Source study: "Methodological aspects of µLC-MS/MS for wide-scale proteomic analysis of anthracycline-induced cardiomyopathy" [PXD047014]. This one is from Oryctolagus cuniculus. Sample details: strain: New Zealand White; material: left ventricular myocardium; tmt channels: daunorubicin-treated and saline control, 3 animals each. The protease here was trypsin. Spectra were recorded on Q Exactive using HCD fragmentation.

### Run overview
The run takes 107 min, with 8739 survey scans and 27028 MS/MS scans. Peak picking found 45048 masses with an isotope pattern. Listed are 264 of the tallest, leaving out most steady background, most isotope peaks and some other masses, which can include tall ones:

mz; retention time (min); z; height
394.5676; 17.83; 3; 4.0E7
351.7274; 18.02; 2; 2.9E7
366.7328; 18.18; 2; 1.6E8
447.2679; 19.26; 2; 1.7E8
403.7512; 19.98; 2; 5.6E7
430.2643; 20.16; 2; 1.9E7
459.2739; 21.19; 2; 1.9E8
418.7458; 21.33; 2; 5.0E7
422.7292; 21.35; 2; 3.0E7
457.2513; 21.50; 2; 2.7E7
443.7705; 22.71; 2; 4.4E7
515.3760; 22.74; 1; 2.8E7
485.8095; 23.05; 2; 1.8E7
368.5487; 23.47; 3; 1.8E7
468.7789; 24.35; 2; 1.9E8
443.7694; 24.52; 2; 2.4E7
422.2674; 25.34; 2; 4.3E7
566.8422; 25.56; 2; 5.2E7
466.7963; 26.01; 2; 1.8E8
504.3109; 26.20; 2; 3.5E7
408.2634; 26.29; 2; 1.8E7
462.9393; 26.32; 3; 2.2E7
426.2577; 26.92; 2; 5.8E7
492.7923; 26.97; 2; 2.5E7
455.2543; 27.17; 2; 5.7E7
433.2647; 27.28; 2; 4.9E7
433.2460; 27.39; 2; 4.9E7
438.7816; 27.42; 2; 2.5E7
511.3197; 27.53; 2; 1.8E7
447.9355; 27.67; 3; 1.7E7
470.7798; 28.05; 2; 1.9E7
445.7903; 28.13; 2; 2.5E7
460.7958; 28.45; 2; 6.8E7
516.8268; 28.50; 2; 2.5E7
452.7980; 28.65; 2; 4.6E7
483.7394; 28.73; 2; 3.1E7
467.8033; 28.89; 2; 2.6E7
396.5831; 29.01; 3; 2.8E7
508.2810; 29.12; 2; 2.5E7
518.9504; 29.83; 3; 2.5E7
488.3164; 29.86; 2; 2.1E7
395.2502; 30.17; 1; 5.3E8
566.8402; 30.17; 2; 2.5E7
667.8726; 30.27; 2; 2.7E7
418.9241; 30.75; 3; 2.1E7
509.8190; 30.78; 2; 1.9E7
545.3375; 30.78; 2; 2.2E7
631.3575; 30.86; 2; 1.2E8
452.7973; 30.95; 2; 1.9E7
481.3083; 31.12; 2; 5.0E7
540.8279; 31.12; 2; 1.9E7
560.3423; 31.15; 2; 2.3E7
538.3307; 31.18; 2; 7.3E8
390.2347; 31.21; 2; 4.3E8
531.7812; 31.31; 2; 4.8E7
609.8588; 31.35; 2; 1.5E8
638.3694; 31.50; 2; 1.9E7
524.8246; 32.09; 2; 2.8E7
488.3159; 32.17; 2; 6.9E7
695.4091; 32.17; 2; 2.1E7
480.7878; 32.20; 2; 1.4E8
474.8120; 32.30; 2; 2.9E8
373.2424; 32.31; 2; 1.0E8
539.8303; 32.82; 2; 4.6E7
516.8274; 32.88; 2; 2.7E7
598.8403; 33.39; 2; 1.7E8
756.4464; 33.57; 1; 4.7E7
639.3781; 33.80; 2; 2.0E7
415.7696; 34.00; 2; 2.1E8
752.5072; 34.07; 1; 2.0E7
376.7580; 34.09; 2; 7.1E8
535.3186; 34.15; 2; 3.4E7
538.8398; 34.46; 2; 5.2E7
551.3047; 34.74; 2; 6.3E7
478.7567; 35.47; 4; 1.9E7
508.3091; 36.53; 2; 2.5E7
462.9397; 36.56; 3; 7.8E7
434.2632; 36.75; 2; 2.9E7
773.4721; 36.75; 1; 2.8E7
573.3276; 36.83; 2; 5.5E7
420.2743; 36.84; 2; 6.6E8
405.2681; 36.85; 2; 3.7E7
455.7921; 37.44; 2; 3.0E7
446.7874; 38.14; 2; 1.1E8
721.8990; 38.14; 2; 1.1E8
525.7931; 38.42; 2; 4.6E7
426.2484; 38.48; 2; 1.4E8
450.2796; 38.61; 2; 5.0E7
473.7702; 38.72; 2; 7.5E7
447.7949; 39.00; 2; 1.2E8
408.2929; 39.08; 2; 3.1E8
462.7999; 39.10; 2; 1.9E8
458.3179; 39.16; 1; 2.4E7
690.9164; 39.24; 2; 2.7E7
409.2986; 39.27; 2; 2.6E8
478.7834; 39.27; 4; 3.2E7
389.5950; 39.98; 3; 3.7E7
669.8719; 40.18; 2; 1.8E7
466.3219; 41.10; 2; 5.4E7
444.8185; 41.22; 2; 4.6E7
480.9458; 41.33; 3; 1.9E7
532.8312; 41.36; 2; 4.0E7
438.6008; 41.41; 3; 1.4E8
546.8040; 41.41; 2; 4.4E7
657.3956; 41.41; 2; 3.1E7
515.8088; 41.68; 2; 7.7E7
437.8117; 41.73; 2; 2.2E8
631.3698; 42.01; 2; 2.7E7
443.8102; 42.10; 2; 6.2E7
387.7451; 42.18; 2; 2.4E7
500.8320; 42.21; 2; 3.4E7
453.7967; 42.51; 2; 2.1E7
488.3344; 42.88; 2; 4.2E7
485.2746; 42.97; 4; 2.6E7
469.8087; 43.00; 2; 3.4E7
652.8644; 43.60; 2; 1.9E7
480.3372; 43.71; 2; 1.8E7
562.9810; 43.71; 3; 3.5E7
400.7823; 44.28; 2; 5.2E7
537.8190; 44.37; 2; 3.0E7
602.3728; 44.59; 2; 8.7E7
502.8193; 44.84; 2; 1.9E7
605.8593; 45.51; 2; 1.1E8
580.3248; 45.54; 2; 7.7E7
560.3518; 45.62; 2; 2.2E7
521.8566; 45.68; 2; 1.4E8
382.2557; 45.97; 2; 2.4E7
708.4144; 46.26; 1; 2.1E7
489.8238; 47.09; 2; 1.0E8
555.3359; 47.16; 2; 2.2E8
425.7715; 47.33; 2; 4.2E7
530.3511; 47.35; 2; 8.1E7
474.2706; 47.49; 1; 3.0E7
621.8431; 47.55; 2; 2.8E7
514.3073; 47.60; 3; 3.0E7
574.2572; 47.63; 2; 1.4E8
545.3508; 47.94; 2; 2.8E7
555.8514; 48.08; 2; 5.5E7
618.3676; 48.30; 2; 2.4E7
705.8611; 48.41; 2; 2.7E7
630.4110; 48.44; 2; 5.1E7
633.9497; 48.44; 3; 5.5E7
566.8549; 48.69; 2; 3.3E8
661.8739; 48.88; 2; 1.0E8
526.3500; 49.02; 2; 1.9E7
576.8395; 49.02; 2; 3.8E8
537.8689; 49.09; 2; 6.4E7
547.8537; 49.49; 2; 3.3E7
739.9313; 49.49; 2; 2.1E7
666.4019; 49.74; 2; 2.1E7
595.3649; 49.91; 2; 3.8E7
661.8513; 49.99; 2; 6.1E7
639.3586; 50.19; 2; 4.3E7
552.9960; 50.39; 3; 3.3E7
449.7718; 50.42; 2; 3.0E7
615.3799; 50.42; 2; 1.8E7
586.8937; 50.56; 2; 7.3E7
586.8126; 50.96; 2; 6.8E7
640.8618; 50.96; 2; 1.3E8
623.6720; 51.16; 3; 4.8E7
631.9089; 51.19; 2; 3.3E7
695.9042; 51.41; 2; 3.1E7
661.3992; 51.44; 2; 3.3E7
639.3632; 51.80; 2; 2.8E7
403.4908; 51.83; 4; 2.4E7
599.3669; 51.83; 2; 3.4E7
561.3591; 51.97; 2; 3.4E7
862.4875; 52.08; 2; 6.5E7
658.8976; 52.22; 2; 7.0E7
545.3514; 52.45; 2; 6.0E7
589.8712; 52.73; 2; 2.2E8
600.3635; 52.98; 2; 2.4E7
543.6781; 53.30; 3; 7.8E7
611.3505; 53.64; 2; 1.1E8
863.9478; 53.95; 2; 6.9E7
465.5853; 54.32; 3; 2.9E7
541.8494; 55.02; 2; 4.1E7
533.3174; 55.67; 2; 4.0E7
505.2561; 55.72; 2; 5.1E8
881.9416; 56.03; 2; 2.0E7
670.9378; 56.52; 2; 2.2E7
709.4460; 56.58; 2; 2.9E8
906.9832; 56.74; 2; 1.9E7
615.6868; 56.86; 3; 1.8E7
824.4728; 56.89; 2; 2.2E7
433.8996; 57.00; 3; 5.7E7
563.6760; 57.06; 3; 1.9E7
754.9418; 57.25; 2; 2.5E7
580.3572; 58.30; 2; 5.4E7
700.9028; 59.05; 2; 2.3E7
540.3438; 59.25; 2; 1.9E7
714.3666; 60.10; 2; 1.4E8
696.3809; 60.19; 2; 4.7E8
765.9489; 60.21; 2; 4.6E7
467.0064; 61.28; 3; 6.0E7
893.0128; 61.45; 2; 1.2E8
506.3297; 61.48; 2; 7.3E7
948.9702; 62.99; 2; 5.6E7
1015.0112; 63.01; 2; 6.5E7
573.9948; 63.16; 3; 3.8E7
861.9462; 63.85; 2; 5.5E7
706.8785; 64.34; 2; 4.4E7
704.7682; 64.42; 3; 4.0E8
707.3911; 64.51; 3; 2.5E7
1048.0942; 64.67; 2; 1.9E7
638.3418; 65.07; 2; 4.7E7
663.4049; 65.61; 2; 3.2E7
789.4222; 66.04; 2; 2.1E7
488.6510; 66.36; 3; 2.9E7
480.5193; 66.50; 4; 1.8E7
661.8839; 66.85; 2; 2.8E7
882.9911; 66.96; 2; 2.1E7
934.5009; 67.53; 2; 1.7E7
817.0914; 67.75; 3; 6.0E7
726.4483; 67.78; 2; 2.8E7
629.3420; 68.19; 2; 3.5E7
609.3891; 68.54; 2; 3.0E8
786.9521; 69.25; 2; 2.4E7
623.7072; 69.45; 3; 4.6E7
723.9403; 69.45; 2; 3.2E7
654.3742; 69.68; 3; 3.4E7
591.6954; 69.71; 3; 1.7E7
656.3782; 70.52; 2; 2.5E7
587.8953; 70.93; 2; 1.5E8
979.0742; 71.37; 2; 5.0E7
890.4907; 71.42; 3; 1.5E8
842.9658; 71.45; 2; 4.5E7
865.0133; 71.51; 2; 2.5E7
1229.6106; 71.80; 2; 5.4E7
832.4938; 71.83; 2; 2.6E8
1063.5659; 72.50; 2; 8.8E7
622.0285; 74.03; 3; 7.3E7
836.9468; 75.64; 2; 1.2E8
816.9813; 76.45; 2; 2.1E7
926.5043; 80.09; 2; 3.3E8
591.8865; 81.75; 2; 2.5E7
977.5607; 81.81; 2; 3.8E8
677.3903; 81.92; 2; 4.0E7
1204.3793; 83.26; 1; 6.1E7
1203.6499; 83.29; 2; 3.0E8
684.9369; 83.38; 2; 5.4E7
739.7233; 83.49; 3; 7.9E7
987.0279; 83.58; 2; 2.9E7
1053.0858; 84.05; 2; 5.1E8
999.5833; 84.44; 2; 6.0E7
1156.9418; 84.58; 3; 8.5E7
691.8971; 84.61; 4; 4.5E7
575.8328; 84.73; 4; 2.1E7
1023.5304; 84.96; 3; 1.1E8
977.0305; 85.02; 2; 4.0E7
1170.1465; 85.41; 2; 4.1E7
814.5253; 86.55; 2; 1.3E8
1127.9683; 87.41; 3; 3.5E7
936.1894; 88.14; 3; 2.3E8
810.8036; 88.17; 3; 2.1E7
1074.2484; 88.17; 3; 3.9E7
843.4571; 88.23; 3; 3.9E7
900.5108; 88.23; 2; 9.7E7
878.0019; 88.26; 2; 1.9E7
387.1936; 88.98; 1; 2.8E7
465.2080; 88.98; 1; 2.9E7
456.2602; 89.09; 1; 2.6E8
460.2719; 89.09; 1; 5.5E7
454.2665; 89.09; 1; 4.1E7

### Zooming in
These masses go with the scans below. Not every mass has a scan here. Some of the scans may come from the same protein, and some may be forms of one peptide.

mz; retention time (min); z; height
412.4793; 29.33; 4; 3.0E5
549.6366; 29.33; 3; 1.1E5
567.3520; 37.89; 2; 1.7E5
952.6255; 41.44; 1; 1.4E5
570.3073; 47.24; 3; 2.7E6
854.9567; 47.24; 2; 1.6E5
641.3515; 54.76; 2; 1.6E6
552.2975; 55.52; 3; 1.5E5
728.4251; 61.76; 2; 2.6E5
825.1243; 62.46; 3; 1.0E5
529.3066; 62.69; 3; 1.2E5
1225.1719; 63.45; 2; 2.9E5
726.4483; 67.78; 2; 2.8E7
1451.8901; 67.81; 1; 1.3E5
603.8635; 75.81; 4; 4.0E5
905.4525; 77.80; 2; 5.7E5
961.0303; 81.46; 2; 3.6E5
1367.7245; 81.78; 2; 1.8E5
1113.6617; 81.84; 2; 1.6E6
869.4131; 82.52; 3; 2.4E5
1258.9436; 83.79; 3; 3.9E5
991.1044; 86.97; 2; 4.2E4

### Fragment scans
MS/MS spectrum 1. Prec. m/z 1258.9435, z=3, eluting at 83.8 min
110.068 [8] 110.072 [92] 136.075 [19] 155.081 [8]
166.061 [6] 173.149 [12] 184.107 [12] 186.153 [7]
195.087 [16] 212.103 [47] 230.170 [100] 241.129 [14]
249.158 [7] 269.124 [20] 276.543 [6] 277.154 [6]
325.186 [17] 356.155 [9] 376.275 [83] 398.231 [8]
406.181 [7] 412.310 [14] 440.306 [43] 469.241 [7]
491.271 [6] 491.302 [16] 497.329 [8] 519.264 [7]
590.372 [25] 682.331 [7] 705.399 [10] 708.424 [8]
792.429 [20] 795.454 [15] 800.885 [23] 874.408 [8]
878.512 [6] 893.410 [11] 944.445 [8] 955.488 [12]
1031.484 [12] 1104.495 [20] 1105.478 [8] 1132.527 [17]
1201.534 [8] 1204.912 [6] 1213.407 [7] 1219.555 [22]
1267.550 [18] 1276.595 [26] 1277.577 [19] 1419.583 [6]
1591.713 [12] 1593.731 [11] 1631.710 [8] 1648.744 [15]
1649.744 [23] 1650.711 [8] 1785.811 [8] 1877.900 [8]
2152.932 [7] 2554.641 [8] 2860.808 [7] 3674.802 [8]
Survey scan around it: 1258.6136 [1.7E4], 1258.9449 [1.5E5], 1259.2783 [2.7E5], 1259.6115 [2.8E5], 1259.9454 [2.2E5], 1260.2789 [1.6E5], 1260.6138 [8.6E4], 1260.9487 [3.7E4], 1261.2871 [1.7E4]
Top candidate: (+229.16)-PLGPNSC(+45.99)STSGPNLYLIHGPNLYC(+45.99)YSDVDK(+229.16)
Reliability: almost certain
From: a variant or close relative of Hemopexin (HPX, P20058)
Identified fragments: y1 (376.28), y2 (491.30), y3 (590.37), y4 (705.40), y5 (792.43), y6 (955.49), y7 (1104.50), y8 (1267.55), y11 (1591.71), y12 (1648.74), y13 (1785.81), y13 2+ (893.41), b2 (440.31), b3 (497.33), b5 (708.42), b6 (795.45), b7 (944.45), b8 (1031.48), b9 (1132.53), b10 (1219.56), b11 (1276.60), y6-H2O 2+ (469.24), y12-NH3 (1631.71), a2 (412.31), internal GP (155.08), internal PN-CO (184.11), internal HG (195.09), internal PN (212.10), internal LY-CO (249.16), internal GPN (269.12), internal LY (277.15), internal PNL (325.19), internal GPNS (356.16), internal HGPN (406.18), Imm-H (110.07), Imm-Y (136.08), cleaved tag (230.17), y12 isotope (1649.74)

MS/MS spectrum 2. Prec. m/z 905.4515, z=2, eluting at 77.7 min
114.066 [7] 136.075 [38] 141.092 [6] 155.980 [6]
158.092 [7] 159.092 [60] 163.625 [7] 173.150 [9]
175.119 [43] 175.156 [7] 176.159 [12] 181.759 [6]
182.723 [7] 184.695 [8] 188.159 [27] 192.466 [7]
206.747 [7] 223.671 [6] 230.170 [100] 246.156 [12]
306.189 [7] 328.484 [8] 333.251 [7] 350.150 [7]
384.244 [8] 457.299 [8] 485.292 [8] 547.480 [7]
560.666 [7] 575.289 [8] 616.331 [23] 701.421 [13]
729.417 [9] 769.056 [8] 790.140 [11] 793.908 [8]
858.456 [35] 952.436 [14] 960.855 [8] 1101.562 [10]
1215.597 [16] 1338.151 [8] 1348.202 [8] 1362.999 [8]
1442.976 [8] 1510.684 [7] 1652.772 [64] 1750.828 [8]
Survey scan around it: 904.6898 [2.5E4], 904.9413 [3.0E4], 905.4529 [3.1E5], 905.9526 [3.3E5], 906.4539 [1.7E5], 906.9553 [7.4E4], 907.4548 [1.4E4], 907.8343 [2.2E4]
Top candidate: (+229.16)-PGTMIEWGNYWAR
Reliability: almost certain
From: Nipsnap homolog 2 (NIPSNAP2, G1SG31)
Identified fragments: y1 (175.12), y2 (246.16), y7 (952.44), b2 (384.24), b3 (485.29), b4 (616.33), b5 (729.42), b6 (858.46), b8 (1101.56), b9 (1215.60), y1-NH3 (158.09), a3 (457.30), a5 (701.42), internal YW (350.15), Imm-Y (136.08), Imm-W (159.09), cleaved tag (230.17)

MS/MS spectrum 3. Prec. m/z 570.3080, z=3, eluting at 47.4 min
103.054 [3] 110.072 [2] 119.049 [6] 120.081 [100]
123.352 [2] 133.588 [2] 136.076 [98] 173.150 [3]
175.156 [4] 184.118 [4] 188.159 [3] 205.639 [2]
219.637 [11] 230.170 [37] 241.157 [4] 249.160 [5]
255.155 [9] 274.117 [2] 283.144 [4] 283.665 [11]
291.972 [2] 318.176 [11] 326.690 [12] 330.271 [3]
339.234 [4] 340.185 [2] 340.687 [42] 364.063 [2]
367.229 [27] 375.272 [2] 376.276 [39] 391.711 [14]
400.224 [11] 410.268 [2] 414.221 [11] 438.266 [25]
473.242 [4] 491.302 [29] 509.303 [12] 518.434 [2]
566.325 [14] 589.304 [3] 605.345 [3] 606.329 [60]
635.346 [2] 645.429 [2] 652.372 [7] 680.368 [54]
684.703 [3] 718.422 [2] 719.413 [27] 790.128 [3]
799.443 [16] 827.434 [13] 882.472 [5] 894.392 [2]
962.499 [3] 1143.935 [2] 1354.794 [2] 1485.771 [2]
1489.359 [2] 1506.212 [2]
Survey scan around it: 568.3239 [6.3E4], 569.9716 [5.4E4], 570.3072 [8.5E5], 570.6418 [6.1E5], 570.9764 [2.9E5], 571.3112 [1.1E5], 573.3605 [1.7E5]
Top candidate: (+229.16)-HAAGNFYIN(+0.98)DK(+229.16)
Reliability: almost certain
From: Multifunctional fusion protein (ALDH4A1, G1T970)
Identified fragments: y1 (376.28), y2 (491.30), y3 (606.33), y4 (719.41), y5 (882.47), b1 (367.23), b1 2+ (184.12), b2 (438.27), b2 2+ (219.64), b3 (509.30), b3 2+ (255.16), b4 (566.33), b4 2+ (283.67), b5 (680.37), b5 2+ (340.69), b6 (827.43), b6 2+ (414.22), y3-NH3 (589.30), a1 (339.23), a2 (410.27), a5 (652.37), a6 (799.44), Imm-H (110.07), Imm-F (120.08), Imm-Y (136.08), cleaved tag (230.17)

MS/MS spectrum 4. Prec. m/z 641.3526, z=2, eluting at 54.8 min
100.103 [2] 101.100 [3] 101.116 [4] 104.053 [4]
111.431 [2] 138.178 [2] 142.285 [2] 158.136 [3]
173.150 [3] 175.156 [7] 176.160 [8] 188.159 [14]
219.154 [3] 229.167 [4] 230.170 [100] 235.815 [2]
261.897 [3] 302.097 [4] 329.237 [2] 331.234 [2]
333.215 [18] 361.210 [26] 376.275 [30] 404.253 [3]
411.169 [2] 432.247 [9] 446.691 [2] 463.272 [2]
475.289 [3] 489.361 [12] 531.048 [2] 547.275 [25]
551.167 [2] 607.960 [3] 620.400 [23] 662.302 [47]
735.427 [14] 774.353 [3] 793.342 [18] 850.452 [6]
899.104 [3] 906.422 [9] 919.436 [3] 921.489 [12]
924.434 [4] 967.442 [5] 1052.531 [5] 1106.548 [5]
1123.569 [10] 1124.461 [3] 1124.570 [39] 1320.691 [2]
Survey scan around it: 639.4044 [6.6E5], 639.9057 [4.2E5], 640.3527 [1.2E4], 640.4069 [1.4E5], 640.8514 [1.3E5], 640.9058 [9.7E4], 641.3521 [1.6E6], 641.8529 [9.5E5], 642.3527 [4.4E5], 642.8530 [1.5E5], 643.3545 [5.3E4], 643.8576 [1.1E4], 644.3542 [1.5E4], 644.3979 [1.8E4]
Top candidate: (+229.16)-MADDMLK(+229.16)
Reliability: almost certain
From: 2-amino-3-ketobutyrate coenzyme A ligase, mitochondrial (GCAT, G1TNV7)
Identified fragments: y1 (376.28), y2 (489.36), y3 (620.40), y4 (735.43), y5 (850.45), y6 (921.49), b1 (361.21), b2 (432.25), b3 (547.28), b4 (662.30), b5 (793.34), b6 (906.42), a1 (333.22), a2 (404.25), internal ADD (302.10), Imm-M (104.05), cleaved tag (230.17)

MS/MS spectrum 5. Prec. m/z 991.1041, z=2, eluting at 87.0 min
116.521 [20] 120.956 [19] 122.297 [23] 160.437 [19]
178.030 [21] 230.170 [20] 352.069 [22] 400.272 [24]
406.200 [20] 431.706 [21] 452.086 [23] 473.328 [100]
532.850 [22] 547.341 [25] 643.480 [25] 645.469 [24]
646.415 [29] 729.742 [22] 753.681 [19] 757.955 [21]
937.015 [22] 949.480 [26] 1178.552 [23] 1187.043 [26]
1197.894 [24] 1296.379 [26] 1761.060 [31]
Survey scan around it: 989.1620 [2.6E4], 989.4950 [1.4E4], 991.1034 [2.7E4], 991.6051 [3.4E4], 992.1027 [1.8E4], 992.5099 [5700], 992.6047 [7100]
Top candidate: (+229.16)-GIFVIGFSYPVVPK(+229.16)
Reliability: highly likely
From: 2-amino-3-ketobutyrate coenzyme A ligase, mitochondrial (GCAT, G1TNV7)
Identified fragments: y2 (473.33), b2 (400.27), b3 (547.34), b4 (646.42), cleaved tag (230.17)

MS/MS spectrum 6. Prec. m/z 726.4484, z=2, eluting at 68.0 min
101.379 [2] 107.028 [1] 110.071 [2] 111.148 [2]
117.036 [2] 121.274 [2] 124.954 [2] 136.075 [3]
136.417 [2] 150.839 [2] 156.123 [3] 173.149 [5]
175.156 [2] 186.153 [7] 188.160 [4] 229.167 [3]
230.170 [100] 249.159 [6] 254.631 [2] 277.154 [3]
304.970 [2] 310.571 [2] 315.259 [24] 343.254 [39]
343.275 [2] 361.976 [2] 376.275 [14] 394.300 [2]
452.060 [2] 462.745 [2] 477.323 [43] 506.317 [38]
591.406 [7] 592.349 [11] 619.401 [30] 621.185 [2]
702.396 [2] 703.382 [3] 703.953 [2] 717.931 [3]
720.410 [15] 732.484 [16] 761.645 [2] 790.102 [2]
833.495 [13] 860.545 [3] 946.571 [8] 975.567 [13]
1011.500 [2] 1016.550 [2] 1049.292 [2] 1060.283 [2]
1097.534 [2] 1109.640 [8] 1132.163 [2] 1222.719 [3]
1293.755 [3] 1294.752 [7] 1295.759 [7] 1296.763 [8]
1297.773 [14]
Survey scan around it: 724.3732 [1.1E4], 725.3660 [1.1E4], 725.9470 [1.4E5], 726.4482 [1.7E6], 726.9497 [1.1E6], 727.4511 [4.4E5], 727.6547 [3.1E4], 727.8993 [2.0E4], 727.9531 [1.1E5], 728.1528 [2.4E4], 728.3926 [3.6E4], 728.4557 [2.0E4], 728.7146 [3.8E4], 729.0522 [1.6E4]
Top candidate: (+229.16)-LYLIQDTK(+229.16)
Reliability: almost certain
From: Hemopexin (HPX, P20058)
Identified fragments: y1 (376.28), y2 (477.32), y3 (592.35), y4 (720.41), y5 (833.50), y6 (946.57), y7 (1109.64), b1 (343.25), b2 (506.32), b3 (619.40), b4 (732.48), b5 (860.55), b6 (975.57), y4-H2O (702.40), y4-NH3 (703.38), a1 (315.26), a3 (591.41), parent-NH3 2+ (717.93), internal YL-CO (249.16), internal YL (277.15), Imm-Y (136.08), cleaved tag (230.17)

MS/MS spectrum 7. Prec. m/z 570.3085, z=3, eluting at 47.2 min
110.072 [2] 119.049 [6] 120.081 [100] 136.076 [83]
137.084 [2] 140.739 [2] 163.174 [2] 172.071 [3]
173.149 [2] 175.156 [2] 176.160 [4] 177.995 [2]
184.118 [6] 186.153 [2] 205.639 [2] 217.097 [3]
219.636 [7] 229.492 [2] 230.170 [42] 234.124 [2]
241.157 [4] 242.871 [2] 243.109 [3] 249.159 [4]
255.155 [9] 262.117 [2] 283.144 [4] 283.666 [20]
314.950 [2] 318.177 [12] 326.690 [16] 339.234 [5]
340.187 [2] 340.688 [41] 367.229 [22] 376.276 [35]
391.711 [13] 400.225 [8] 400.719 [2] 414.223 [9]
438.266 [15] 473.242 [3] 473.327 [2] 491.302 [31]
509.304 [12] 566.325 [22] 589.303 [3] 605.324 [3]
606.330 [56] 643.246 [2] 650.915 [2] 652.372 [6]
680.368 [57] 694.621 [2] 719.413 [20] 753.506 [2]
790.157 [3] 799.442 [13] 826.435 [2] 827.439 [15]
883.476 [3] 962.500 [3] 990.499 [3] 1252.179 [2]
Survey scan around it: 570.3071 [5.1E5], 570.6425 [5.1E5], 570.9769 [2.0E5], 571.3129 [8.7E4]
The same precursor as scan 3 and at about the same time. The peaks in common include scan 3's b5, b5 2+, b6, b6 2+, y1, y2, y3 and y4.
Top candidate: (+229.16)-HAAGNFYIN(+0.98)DK(+229.16)
Reliability: highly likely
From: Multifunctional fusion protein (ALDH4A1, G1T970)
Identified fragments: y1 (376.28), y2 (491.30), y3 (606.33), y4 (719.41), b1 (367.23), b1 2+ (184.12), b2 (438.27), b2 2+ (219.64), b3 (509.30), b3 2+ (255.16), b4 (566.33), b4 2+ (283.67), b5 (680.37), b5 2+ (340.69), b6 (827.44), b6 2+ (414.22), b7 (990.50), y3-NH3 (589.30), a1 (339.23), a5 (652.37), a6 (799.44), a7 (962.50), internal GN (172.07), internal NF-CO (234.12), internal AGN (243.11), internal NF (262.12), Imm-H (110.07), Imm-F (120.08), Imm-Y (136.08), cleaved tag (230.17)

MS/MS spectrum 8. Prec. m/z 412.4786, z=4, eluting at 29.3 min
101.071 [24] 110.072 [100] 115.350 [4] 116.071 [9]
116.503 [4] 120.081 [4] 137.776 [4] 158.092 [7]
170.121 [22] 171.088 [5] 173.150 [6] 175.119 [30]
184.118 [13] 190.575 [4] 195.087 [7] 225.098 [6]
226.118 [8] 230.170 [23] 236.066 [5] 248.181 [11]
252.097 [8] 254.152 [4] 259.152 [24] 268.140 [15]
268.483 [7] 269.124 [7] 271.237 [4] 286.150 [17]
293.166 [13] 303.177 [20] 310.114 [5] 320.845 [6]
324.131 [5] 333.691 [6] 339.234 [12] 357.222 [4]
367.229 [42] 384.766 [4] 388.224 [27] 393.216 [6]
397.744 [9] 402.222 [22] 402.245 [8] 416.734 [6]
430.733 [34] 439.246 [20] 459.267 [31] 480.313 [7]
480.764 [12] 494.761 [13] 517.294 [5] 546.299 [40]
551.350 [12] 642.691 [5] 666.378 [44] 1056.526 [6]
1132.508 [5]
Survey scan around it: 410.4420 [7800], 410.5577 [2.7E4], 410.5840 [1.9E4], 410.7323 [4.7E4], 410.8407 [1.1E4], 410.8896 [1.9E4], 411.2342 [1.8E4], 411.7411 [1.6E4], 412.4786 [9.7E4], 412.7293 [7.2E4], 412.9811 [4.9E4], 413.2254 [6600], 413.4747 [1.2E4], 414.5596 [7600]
Top candidate: (+229.16)-HLADHGQLSGVQR
Reliability: almost certain
From: 28S ribosomal protein S14, mitochondrial (MRPS14, G1TV25)
Identified fragments: y1 (175.12), y2 (303.18), y3 (402.25), y4 (459.27), y5 (546.30), b1 (367.23), b1 2+ (184.12), b2 (480.31), b3 (551.35), b4 (666.38), b4 2+ (333.69), b5 2+ (402.22), b5 3+ (268.48), b6 2+ (430.73), b7 2+ (494.76), y1-NH3 (158.09), y2-NH3 (286.15), b5-H2O 2+ (393.22), a1 (339.23), internal HG (195.09), internal DHG (310.11), internal ADH (324.13), Imm-Q (101.07), Imm-H (110.07), cleaved tag (230.17)

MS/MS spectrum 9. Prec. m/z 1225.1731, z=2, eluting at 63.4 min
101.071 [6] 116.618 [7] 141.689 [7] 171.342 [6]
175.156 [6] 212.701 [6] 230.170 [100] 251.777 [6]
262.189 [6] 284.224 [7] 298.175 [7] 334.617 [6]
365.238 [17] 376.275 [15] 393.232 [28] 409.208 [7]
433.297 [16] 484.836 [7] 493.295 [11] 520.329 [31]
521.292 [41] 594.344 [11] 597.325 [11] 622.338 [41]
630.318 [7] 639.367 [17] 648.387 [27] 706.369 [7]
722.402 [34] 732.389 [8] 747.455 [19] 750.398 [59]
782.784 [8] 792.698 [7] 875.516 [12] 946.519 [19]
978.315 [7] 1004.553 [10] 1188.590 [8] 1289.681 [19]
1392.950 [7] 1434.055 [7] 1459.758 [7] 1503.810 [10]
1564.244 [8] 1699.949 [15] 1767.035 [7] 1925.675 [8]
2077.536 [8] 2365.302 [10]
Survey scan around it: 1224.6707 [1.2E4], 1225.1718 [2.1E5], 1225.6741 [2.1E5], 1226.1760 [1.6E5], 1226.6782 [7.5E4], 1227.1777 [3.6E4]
Top candidate: (+229.16)-YQTQPVTLGEVEQVQSGK(+229.16)
Reliability: almost certain
From: Supervillin (SVIL, A0A5F9C1I6)
Identified fragments: y1 (376.28), y2 (433.30), y3 (520.33), y4 (648.39), y5 (747.46), y6 (875.52), y7 (1004.55), y10 (1289.68), y12 (1503.81), y14 (1699.95), b1 (393.23), b2 (521.29), b3 (622.34), b4 (750.40), b6 (946.52), b4-H2O (732.39), a1 (365.24), a2 (493.30), a3 (594.34), a4 (722.40), internal PVT (298.18), internal PVTLGE (597.33), Imm-Q (101.07), cleaved tag (230.17)

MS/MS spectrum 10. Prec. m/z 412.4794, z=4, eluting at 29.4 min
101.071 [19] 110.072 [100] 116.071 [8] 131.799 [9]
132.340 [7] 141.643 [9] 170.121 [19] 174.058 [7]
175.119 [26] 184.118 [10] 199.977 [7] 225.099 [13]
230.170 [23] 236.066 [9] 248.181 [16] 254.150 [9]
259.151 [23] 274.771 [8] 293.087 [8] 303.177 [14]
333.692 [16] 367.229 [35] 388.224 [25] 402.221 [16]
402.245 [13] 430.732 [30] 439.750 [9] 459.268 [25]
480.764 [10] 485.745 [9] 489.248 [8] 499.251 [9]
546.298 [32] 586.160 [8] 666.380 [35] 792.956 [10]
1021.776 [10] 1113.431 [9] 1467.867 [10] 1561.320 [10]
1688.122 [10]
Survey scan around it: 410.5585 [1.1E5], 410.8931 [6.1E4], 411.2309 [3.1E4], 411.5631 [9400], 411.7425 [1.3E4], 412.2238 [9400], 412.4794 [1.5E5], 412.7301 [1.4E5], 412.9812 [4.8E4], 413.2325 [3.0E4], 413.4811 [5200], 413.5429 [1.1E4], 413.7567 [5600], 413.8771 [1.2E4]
Same precursor as scan 8 and at about the same time. Recurring here: that scan's b4 2+, b5 2+, b6 2+, y1, y2, y3, y4 and y5.
Top candidate: (+229.16)-HLADHGQLSGVQR
Reliability: almost certain
From: 28S ribosomal protein S14, mitochondrial (MRPS14, G1TV25)
Identified fragments: y1 (175.12), y2 (303.18), y3 (402.25), y4 (459.27), y5 (546.30), b1 (367.23), b1 2+ (184.12), b4 (666.38), b4 2+ (333.69), b5 2+ (402.22), b6 2+ (430.73), Imm-Q (101.07), Imm-H (110.07), cleaved tag (230.17)

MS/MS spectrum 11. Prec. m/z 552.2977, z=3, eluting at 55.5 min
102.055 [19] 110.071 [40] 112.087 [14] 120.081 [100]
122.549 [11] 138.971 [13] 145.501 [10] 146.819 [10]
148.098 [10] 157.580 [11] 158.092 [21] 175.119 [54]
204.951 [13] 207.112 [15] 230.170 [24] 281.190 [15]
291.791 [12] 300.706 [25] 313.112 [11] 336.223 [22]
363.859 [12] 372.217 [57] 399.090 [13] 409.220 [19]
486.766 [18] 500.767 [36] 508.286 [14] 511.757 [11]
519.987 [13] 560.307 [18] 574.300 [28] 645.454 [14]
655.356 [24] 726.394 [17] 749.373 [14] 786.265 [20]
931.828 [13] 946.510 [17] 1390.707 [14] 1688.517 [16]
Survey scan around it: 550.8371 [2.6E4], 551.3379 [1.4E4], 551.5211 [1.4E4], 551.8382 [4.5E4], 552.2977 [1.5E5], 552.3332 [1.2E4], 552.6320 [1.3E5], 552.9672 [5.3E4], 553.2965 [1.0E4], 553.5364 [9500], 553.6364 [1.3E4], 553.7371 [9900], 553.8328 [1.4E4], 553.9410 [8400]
Top candidate: (+229.16)-LREN(+0.98)QEFVSFR
Reliability: highly likely
From: Nipsnap homolog 2 (NIPSNAP2, G1SG31)
Identified fragments: y1 (175.12), y3 (409.22), y4 (508.29), y5 (655.36), b4 2+ (372.22), b6 2+ (500.77), b7 2+ (574.30), y1-NH3 (158.09), b4-NH3 (726.39), Imm-E (102.06), Imm-R-NH3 (112.09), Imm-F (120.08), cleaved tag (230.17)

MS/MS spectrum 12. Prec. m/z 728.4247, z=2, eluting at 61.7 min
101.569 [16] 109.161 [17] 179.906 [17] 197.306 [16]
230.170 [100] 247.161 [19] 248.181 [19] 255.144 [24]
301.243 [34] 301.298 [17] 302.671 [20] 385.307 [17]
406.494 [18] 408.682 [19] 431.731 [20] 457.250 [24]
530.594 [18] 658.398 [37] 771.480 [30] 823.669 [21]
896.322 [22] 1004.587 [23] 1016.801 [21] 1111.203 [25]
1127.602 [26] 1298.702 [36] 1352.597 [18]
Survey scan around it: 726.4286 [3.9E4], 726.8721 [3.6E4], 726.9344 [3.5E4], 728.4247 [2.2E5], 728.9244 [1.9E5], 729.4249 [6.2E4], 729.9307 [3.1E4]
Top candidate: unidentified

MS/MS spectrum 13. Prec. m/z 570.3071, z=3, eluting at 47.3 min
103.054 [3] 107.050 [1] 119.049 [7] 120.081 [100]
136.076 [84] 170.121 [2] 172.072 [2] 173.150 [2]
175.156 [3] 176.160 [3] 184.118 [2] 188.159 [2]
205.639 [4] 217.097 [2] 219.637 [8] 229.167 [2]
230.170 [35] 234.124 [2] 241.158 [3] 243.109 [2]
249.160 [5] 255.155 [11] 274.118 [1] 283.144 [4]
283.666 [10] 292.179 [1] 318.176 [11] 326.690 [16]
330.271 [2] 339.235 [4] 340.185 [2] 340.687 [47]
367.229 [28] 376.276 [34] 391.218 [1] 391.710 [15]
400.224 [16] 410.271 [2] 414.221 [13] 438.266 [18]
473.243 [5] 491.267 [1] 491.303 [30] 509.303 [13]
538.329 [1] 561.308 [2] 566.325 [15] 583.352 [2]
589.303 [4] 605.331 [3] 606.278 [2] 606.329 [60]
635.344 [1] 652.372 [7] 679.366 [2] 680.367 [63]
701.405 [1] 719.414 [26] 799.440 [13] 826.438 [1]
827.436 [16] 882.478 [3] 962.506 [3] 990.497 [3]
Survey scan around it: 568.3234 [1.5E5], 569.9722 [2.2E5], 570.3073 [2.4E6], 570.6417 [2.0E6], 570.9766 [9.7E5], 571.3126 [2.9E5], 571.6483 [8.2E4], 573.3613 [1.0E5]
The same precursor as scan 3 and at about the same time. Shared peaks include that scan's b5 2+, b6, b6 2+, y1, y2, y3, y4 and y5.
Top candidate: (+229.16)-HAAGNFYIN(+0.98)DK(+229.16)
Reliability: almost certain
From: Multifunctional fusion protein (ALDH4A1, G1T970)
Identified fragments: y1 (376.28), y2 (491.30), y3 (606.33), y4 (719.41), y5 (882.48), b1 (367.23), b1 2+ (184.12), b2 (438.27), b2 2+ (219.64), b3 (509.30), b3 2+ (255.16), b4 (566.33), b4 2+ (283.67), b5 (680.37), b5 2+ (340.69), b6 (827.44), b6 2+ (414.22), b7 (990.50), y3-NH3 (589.30), y4-H2O (701.41), a1 (339.24), a2 (410.27), a4 (538.33), a5 (652.37), a6 (799.44), a7 (962.51), internal GN (172.07), internal AGN (243.11), Imm-F (120.08), Imm-Y (136.08), cleaved tag (230.17)

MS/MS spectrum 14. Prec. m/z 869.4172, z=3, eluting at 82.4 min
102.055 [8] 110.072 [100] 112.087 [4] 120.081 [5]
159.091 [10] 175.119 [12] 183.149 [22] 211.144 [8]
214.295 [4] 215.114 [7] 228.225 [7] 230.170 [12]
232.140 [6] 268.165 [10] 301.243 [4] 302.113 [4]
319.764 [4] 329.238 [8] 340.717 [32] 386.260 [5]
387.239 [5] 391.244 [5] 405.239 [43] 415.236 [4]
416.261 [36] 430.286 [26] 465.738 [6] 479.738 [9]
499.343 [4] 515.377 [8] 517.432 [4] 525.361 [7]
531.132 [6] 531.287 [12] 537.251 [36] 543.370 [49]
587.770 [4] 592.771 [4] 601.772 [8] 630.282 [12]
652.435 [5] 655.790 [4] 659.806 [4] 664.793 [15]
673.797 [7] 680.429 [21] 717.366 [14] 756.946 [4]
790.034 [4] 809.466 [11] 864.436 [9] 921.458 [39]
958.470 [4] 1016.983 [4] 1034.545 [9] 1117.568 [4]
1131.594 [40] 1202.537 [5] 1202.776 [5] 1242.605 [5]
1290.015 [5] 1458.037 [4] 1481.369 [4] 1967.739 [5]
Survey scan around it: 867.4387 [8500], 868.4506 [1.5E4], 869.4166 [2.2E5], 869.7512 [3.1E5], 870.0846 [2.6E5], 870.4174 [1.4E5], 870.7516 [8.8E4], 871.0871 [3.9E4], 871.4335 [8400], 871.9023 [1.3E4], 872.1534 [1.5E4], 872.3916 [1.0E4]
Top candidate: (+229.16)-VTIHEC(+45.99)DEGSEPLGFWDALGR
Reliability: almost certain
From: Supervillin (SVIL, A0A5F9C1I6)
Identified fragments: y1 (175.12), y2 (232.14), y4 (416.26), y5 (531.29), y6 (717.37), y7 (864.44), y8 (921.46), y9 (1034.55), y10 (1131.59), b1 (329.24), b2 (430.29), b3 (543.37), b4 (680.43), b4 2+ (340.72), b5 (809.47), b5 2+ (405.24), b6 (958.47), b6 2+ (479.74), b7 2+ (537.25), b8 (1202.54), b8 2+ (601.77), b9 2+ (630.28), b10 2+ (673.80), y2-NH3 (215.11), b3-H2O (525.36), b8-H2O 2+ (592.77), b10-H2O 2+ (664.79), a1 (301.24), a3 (515.38), a4 (652.44), internal PL-CO (183.15), internal PL (211.14), internal PLG (268.17), internal WD (302.11), internal PLGF (415.24), internal HEC(+45.99)D (531.13), Imm-E (102.06), Imm-H (110.07), Imm-R-NH3 (112.09), Imm-F (120.08), Imm-W (159.09), cleaved tag (230.17)

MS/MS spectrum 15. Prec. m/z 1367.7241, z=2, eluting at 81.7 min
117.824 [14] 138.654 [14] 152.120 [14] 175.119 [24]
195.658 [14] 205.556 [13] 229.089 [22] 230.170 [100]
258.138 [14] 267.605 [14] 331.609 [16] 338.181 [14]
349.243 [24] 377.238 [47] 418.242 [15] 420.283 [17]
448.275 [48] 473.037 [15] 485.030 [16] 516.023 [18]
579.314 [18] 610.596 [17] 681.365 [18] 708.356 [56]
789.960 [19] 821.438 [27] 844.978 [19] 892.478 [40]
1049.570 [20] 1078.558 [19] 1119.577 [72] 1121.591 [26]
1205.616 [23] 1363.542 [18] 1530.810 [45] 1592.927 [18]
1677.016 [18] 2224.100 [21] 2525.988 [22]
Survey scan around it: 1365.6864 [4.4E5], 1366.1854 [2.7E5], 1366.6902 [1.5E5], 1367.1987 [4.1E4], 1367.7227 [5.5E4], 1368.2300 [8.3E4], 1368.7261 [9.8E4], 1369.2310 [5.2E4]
Top candidate: (+229.16)-FAMELAGQQPISLPPSTNSVVYR
Reliability: highly likely
From: Multifunctional fusion protein (ALDH4A1, G1T970)
Identified fragments: y1 (175.12), y2 (338.18), y10 (1119.58), b1 (377.24), b2 (448.28), b3 (579.31), b4 (708.36), b5 (821.44), b6 (892.48), b9 (1205.62), a1 (349.24), a2 (420.28), cleaved tag (230.17)

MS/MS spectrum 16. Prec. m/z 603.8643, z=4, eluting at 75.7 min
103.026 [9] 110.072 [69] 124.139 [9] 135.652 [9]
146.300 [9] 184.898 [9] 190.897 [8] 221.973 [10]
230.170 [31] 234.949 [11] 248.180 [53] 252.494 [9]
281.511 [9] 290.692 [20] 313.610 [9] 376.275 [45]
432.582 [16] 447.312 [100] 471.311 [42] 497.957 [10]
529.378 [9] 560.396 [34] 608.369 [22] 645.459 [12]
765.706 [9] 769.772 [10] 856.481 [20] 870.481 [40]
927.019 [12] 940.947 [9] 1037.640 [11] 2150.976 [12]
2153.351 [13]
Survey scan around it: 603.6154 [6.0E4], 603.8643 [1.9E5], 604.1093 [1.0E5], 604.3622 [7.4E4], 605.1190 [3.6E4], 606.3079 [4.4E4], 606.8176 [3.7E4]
Top candidate: unidentified

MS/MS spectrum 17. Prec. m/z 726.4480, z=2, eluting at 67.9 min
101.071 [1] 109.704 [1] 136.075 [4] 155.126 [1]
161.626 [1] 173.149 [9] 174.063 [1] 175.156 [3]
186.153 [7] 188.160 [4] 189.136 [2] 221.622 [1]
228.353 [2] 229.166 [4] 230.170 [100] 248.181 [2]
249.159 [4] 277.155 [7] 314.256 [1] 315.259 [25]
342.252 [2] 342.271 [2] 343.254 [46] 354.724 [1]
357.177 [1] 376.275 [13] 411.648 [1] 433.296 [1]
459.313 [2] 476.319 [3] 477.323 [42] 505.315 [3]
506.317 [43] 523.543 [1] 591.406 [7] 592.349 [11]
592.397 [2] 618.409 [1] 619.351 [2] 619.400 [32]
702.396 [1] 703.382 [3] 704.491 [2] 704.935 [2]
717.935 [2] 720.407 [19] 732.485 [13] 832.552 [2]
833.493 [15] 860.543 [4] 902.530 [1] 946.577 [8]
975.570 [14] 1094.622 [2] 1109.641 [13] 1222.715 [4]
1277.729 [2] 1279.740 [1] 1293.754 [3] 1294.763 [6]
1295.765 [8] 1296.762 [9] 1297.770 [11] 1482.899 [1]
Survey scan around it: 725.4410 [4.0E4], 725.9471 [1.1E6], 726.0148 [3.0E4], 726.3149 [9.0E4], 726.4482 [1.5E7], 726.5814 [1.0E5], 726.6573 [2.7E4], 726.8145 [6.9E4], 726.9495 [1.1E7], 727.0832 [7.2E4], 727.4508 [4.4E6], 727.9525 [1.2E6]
Same precursor as scan 6 and at about the same time. Recurring here: that scan's b6, y1, y2, y3, y4, y5, y6 and y7.
Top candidate: (+229.16)-LYLIQDTK(+229.16)
Reliability: almost certain
From: Hemopexin (HPX, P20058)
Identified fragments: y1 (376.28), y2 (477.32), y3 (592.35), y4 (720.41), y5 (833.49), y6 (946.58), y7 (1109.64), b1 (343.25), b2 (506.32), b3 (619.40), b4 (732.49), b5 (860.54), b6 (975.57), y2-H2O (459.31), y4-H2O (702.40), y4-NH3 (703.38), a1 (315.26), a3 (591.41), a4 (704.49), a5 (832.55), parent-NH3 2+ (717.94), internal YL-CO (249.16), internal YL (277.16), internal IQD (357.18), Imm-Q (101.07), Imm-Y (136.08), cleaved tag (230.17)

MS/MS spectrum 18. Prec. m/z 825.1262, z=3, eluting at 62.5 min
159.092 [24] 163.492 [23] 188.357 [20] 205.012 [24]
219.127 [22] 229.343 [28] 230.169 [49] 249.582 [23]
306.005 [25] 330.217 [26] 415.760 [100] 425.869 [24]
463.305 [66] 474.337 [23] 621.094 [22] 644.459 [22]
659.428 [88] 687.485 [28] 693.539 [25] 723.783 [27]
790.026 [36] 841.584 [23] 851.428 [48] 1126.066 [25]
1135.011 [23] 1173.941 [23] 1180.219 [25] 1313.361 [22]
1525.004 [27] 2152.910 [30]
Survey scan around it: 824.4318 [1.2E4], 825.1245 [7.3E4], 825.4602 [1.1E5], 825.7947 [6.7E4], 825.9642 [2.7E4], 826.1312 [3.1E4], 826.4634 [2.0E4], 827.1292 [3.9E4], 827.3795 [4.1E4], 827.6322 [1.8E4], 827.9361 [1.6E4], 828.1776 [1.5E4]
Top candidate: (+229.16)-K(+229.16)QDPDTWENELPVSK(+229.16)
Reliability: highly likely
From: Ubiquitin carboxyl-terminal hydrolase (USP13, G1SQ76)
Identified fragments: y2 (463.31), y4 (659.43), y4 2+ (330.22), b3 2+ (415.76), b10 2+ (851.43), a2 (687.49), Imm-W (159.09), cleaved tag (230.17)

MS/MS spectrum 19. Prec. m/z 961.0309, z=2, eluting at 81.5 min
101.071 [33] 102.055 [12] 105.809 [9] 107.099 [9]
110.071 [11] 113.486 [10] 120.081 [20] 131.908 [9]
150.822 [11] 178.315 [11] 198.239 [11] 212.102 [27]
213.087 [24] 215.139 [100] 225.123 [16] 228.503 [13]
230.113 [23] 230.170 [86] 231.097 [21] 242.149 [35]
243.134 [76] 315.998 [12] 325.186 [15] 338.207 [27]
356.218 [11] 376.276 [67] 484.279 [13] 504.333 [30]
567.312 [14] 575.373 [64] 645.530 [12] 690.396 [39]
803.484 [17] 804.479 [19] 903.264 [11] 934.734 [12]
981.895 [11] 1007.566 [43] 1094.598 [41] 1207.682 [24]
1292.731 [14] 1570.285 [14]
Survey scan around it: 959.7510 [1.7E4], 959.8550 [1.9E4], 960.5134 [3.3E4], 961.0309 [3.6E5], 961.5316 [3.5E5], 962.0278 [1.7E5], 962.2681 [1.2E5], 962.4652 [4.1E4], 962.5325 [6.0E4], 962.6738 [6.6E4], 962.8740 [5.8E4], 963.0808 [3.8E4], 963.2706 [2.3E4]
Top candidate: ELLQTELSGFLDAQK(+229.16)
Reliability: almost certain
From: Protein S100 (S100A1, G1SI86)
Identified fragments: y1 (376.28), y2 (504.33), y3 (575.37), y4 (690.40), y5 (803.48), y7 (1007.57), y8 (1094.60), y9 (1207.68), b2 (243.13), b3 (356.22), b4 (484.28), b2-H2O (225.12), b3-H2O (338.21), b5-H2O (567.31), a1 (102.06), a2 (215.14), internal QT-H2O (212.10), internal TE-H2O (213.09), internal QT (230.11), internal TE (231.10), internal LQ (242.15), Imm-Q (101.07), Imm-F (120.08), cleaved tag (230.17)

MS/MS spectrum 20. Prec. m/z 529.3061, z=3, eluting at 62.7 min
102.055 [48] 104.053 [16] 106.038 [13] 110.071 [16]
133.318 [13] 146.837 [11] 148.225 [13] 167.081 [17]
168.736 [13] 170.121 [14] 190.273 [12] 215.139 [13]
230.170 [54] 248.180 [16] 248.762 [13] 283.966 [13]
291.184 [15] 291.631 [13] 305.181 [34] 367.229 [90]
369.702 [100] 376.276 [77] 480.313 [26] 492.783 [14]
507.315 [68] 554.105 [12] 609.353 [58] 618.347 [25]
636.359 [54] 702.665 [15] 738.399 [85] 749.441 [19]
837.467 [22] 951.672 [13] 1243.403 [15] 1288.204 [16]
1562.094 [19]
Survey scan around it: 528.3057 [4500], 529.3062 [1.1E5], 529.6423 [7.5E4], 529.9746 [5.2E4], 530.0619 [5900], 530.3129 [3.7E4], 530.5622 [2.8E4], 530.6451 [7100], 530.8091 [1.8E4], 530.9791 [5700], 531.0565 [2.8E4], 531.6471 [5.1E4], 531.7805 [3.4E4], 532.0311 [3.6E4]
Top candidate: (+229.16)-HLEEVLEMK(+229.16)
Reliability: almost certain
From: ELKS/RAB6-interacting/CAST family member 1 (ERC1, A0A5F9CMS9)
Identified fragments: y1 (376.28), y2 (507.32), y3 (636.36), y4 (749.44), b1 (367.23), b2 (480.31), b3 (609.35), b3 2+ (305.18), b4 (738.40), b4 2+ (369.70), b5 (837.47), y3-H2O (618.35), Imm-E (102.06), Imm-M (104.05), Imm-H (110.07), cleaved tag (230.17)

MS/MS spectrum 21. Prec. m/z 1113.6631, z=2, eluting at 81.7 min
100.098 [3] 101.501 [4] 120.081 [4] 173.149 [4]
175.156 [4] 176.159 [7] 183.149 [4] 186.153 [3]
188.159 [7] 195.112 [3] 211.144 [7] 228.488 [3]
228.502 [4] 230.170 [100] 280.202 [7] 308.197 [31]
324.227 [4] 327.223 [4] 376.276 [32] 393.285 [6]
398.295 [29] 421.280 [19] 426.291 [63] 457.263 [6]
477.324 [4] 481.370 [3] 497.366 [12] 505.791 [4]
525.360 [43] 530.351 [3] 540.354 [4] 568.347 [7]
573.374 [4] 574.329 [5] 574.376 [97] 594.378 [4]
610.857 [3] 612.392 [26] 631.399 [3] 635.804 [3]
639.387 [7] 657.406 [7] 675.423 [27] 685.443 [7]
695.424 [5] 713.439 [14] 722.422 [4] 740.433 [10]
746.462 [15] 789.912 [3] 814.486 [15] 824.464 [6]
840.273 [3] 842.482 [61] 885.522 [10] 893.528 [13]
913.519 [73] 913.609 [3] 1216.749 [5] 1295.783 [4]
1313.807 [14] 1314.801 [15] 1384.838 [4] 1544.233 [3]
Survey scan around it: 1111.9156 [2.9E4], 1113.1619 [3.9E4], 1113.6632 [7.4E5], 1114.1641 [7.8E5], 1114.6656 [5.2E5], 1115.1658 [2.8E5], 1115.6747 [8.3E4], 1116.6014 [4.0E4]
Top candidate: (+229.16)-PVVSTEAPPIIFATPTK(+229.16)
Reliability: almost certain
From: Cytochrome c oxidase subunit 7A2-like, mitochondrial (LOC100345955, G1TMH7)
Identified fragments: y1 (376.28), y2 (477.32), y3 (574.38), y4 (675.42), y5 (746.46), y6 (893.53), y9 (1216.75), y10 (1313.81), y10 2+ (657.41), y11 (1384.84), b1 (327.22), b2 (426.29), b3 (525.36), b4 (612.39), b5 (713.44), b6 (842.48), b7 (913.52), y10-H2O (1295.78), b4-H2O (594.38), b5-H2O (695.42), b6-H2O (824.46), a2 (398.30), a3 (497.37), a5 (685.44), a6 (814.49), a7 (885.52), internal PI-CO (183.15), internal PP (195.11), internal PI (211.14), internal PPI (308.20), internal PII (324.23), internal PPII (421.28), internal PPIIF (568.35), internal PPIIFA (639.39), Imm-F (120.08), cleaved tag (230.17), y10 isotope (1314.80)

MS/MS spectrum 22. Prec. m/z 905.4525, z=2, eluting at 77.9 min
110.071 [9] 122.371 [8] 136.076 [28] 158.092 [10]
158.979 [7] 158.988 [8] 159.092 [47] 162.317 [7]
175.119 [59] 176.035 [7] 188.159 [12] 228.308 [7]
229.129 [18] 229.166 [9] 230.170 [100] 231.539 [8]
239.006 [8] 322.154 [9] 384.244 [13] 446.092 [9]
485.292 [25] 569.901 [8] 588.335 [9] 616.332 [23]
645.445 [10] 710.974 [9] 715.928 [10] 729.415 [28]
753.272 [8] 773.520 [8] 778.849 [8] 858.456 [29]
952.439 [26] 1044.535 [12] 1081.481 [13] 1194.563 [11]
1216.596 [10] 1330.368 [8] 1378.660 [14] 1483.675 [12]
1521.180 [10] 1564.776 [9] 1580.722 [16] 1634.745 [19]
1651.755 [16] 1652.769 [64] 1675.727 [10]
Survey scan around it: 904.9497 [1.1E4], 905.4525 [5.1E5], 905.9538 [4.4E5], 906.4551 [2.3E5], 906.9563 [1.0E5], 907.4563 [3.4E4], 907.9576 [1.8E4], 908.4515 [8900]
The same precursor as scan 2 and at about the same time. Shared peaks include that scan's b2, b3, b4, b5, b6, y1 and y7.
Top candidate: (+229.16)-PGTMIEWGNYWAR
Reliability: almost certain
From: Nipsnap homolog 2 (NIPSNAP2, G1SG31)
Identified fragments: y1 (175.12), y7 (952.44), y8 (1081.48), y9 (1194.56), y12 (1483.68), b2 (384.24), b3 (485.29), b4 (616.33), b5 (729.42), b6 (858.46), b7 (1044.54), b10 (1378.66), y1-NH3 (158.09), y2-NH3 (229.13), a4 (588.34), Imm-Y (136.08), Imm-W (159.09), cleaved tag (230.17)

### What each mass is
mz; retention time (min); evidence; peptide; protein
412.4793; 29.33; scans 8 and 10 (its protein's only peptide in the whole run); (+229.16)-HLADHGQLSGVQR; MRPS14 (rests on one peptide)
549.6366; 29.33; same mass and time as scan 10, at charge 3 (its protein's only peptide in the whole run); (+229.16)-HLADHGQLSGVQR; MRPS14 (rests on one peptide)
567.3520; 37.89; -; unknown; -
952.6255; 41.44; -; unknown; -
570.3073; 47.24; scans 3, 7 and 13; (+229.16)-HAAGNFYIN(+0.98)DK(+229.16); ALDH4A1
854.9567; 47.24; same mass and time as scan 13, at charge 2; (+229.16)-HAAGNFYIN(+0.98)DK(+229.16); ALDH4A1
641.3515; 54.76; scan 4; (+229.16)-MADDMLK(+229.16); GCAT
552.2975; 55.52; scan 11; (+229.16)-LREN(+0.98)QEFVSFR; NIPSNAP2
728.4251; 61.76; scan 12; unknown; -
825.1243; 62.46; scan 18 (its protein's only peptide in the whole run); (+229.16)-K(+229.16)QDPDTWENELPVSK(+229.16); USP13 (rests on one peptide)
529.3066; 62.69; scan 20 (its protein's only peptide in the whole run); (+229.16)-HLEEVLEMK(+229.16); ERC1 (rests on one peptide)
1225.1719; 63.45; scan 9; (+229.16)-YQTQPVTLGEVEQVQSGK(+229.16); SVIL
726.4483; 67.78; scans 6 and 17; (+229.16)-LYLIQDTK(+229.16); HPX
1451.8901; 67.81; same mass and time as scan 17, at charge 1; (+229.16)-LYLIQDTK(+229.16); HPX
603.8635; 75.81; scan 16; unknown; -
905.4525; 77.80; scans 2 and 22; (+229.16)-PGTMIEWGNYWAR; NIPSNAP2
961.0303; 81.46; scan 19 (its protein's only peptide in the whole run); ELLQTELSGFLDAQK(+229.16); S100A1 (rests on one peptide)
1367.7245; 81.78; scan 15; (+229.16)-FAMELAGQQPISLPPSTNSVVYR; ALDH4A1
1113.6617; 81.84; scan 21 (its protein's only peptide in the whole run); (+229.16)-PVVSTEAPPIIFATPTK(+229.16); Cytochrome c oxidase subunit 7A2-like, mitochondrial (G1TMH7) (rests on one peptide)
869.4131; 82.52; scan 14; (+229.16)-VTIHEC(+45.99)DEGSEPLGFWDALGR; SVIL
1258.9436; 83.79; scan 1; (+229.16)-PLGPNSC(+45.99)STSGPNLYLIHGPNLYC(+45.99)YSDVDK(+229.16); a variant or close relative of HPX
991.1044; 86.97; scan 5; (+229.16)-GIFVIGFSYPVVPK(+229.16); GCAT

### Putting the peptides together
- Scans 1, 6 and 17: 2 peptides of Hemopexin (HPX, P20058) or of its close relatives.
- Scans 2, 11 and 22: 2 peptides of Nipsnap homolog 2 (NIPSNAP2, G1SG31). These scans cover residues 134-144 and 186-198 of its 276 residues.
- Scans 3, 7, 13 and 15: 2 peptides of Multifunctional fusion protein (ALDH4A1, G1T970). These scans cover residues 223-245 and 546-556 of its 610 residues.
- Scans 4 and 5: 2 peptides of 2-amino-3-ketobutyrate coenzyme A ligase, mitochondrial (GCAT, G1TNV7). These scans cover residues 362-368 and 370-383 of its 419 residues.
- Scans 9 and 14: 2 peptides of Supervillin (SVIL, A0A5F9C1I6). These scans cover residues 530-547 and 1607-1627 of its 1860 residues.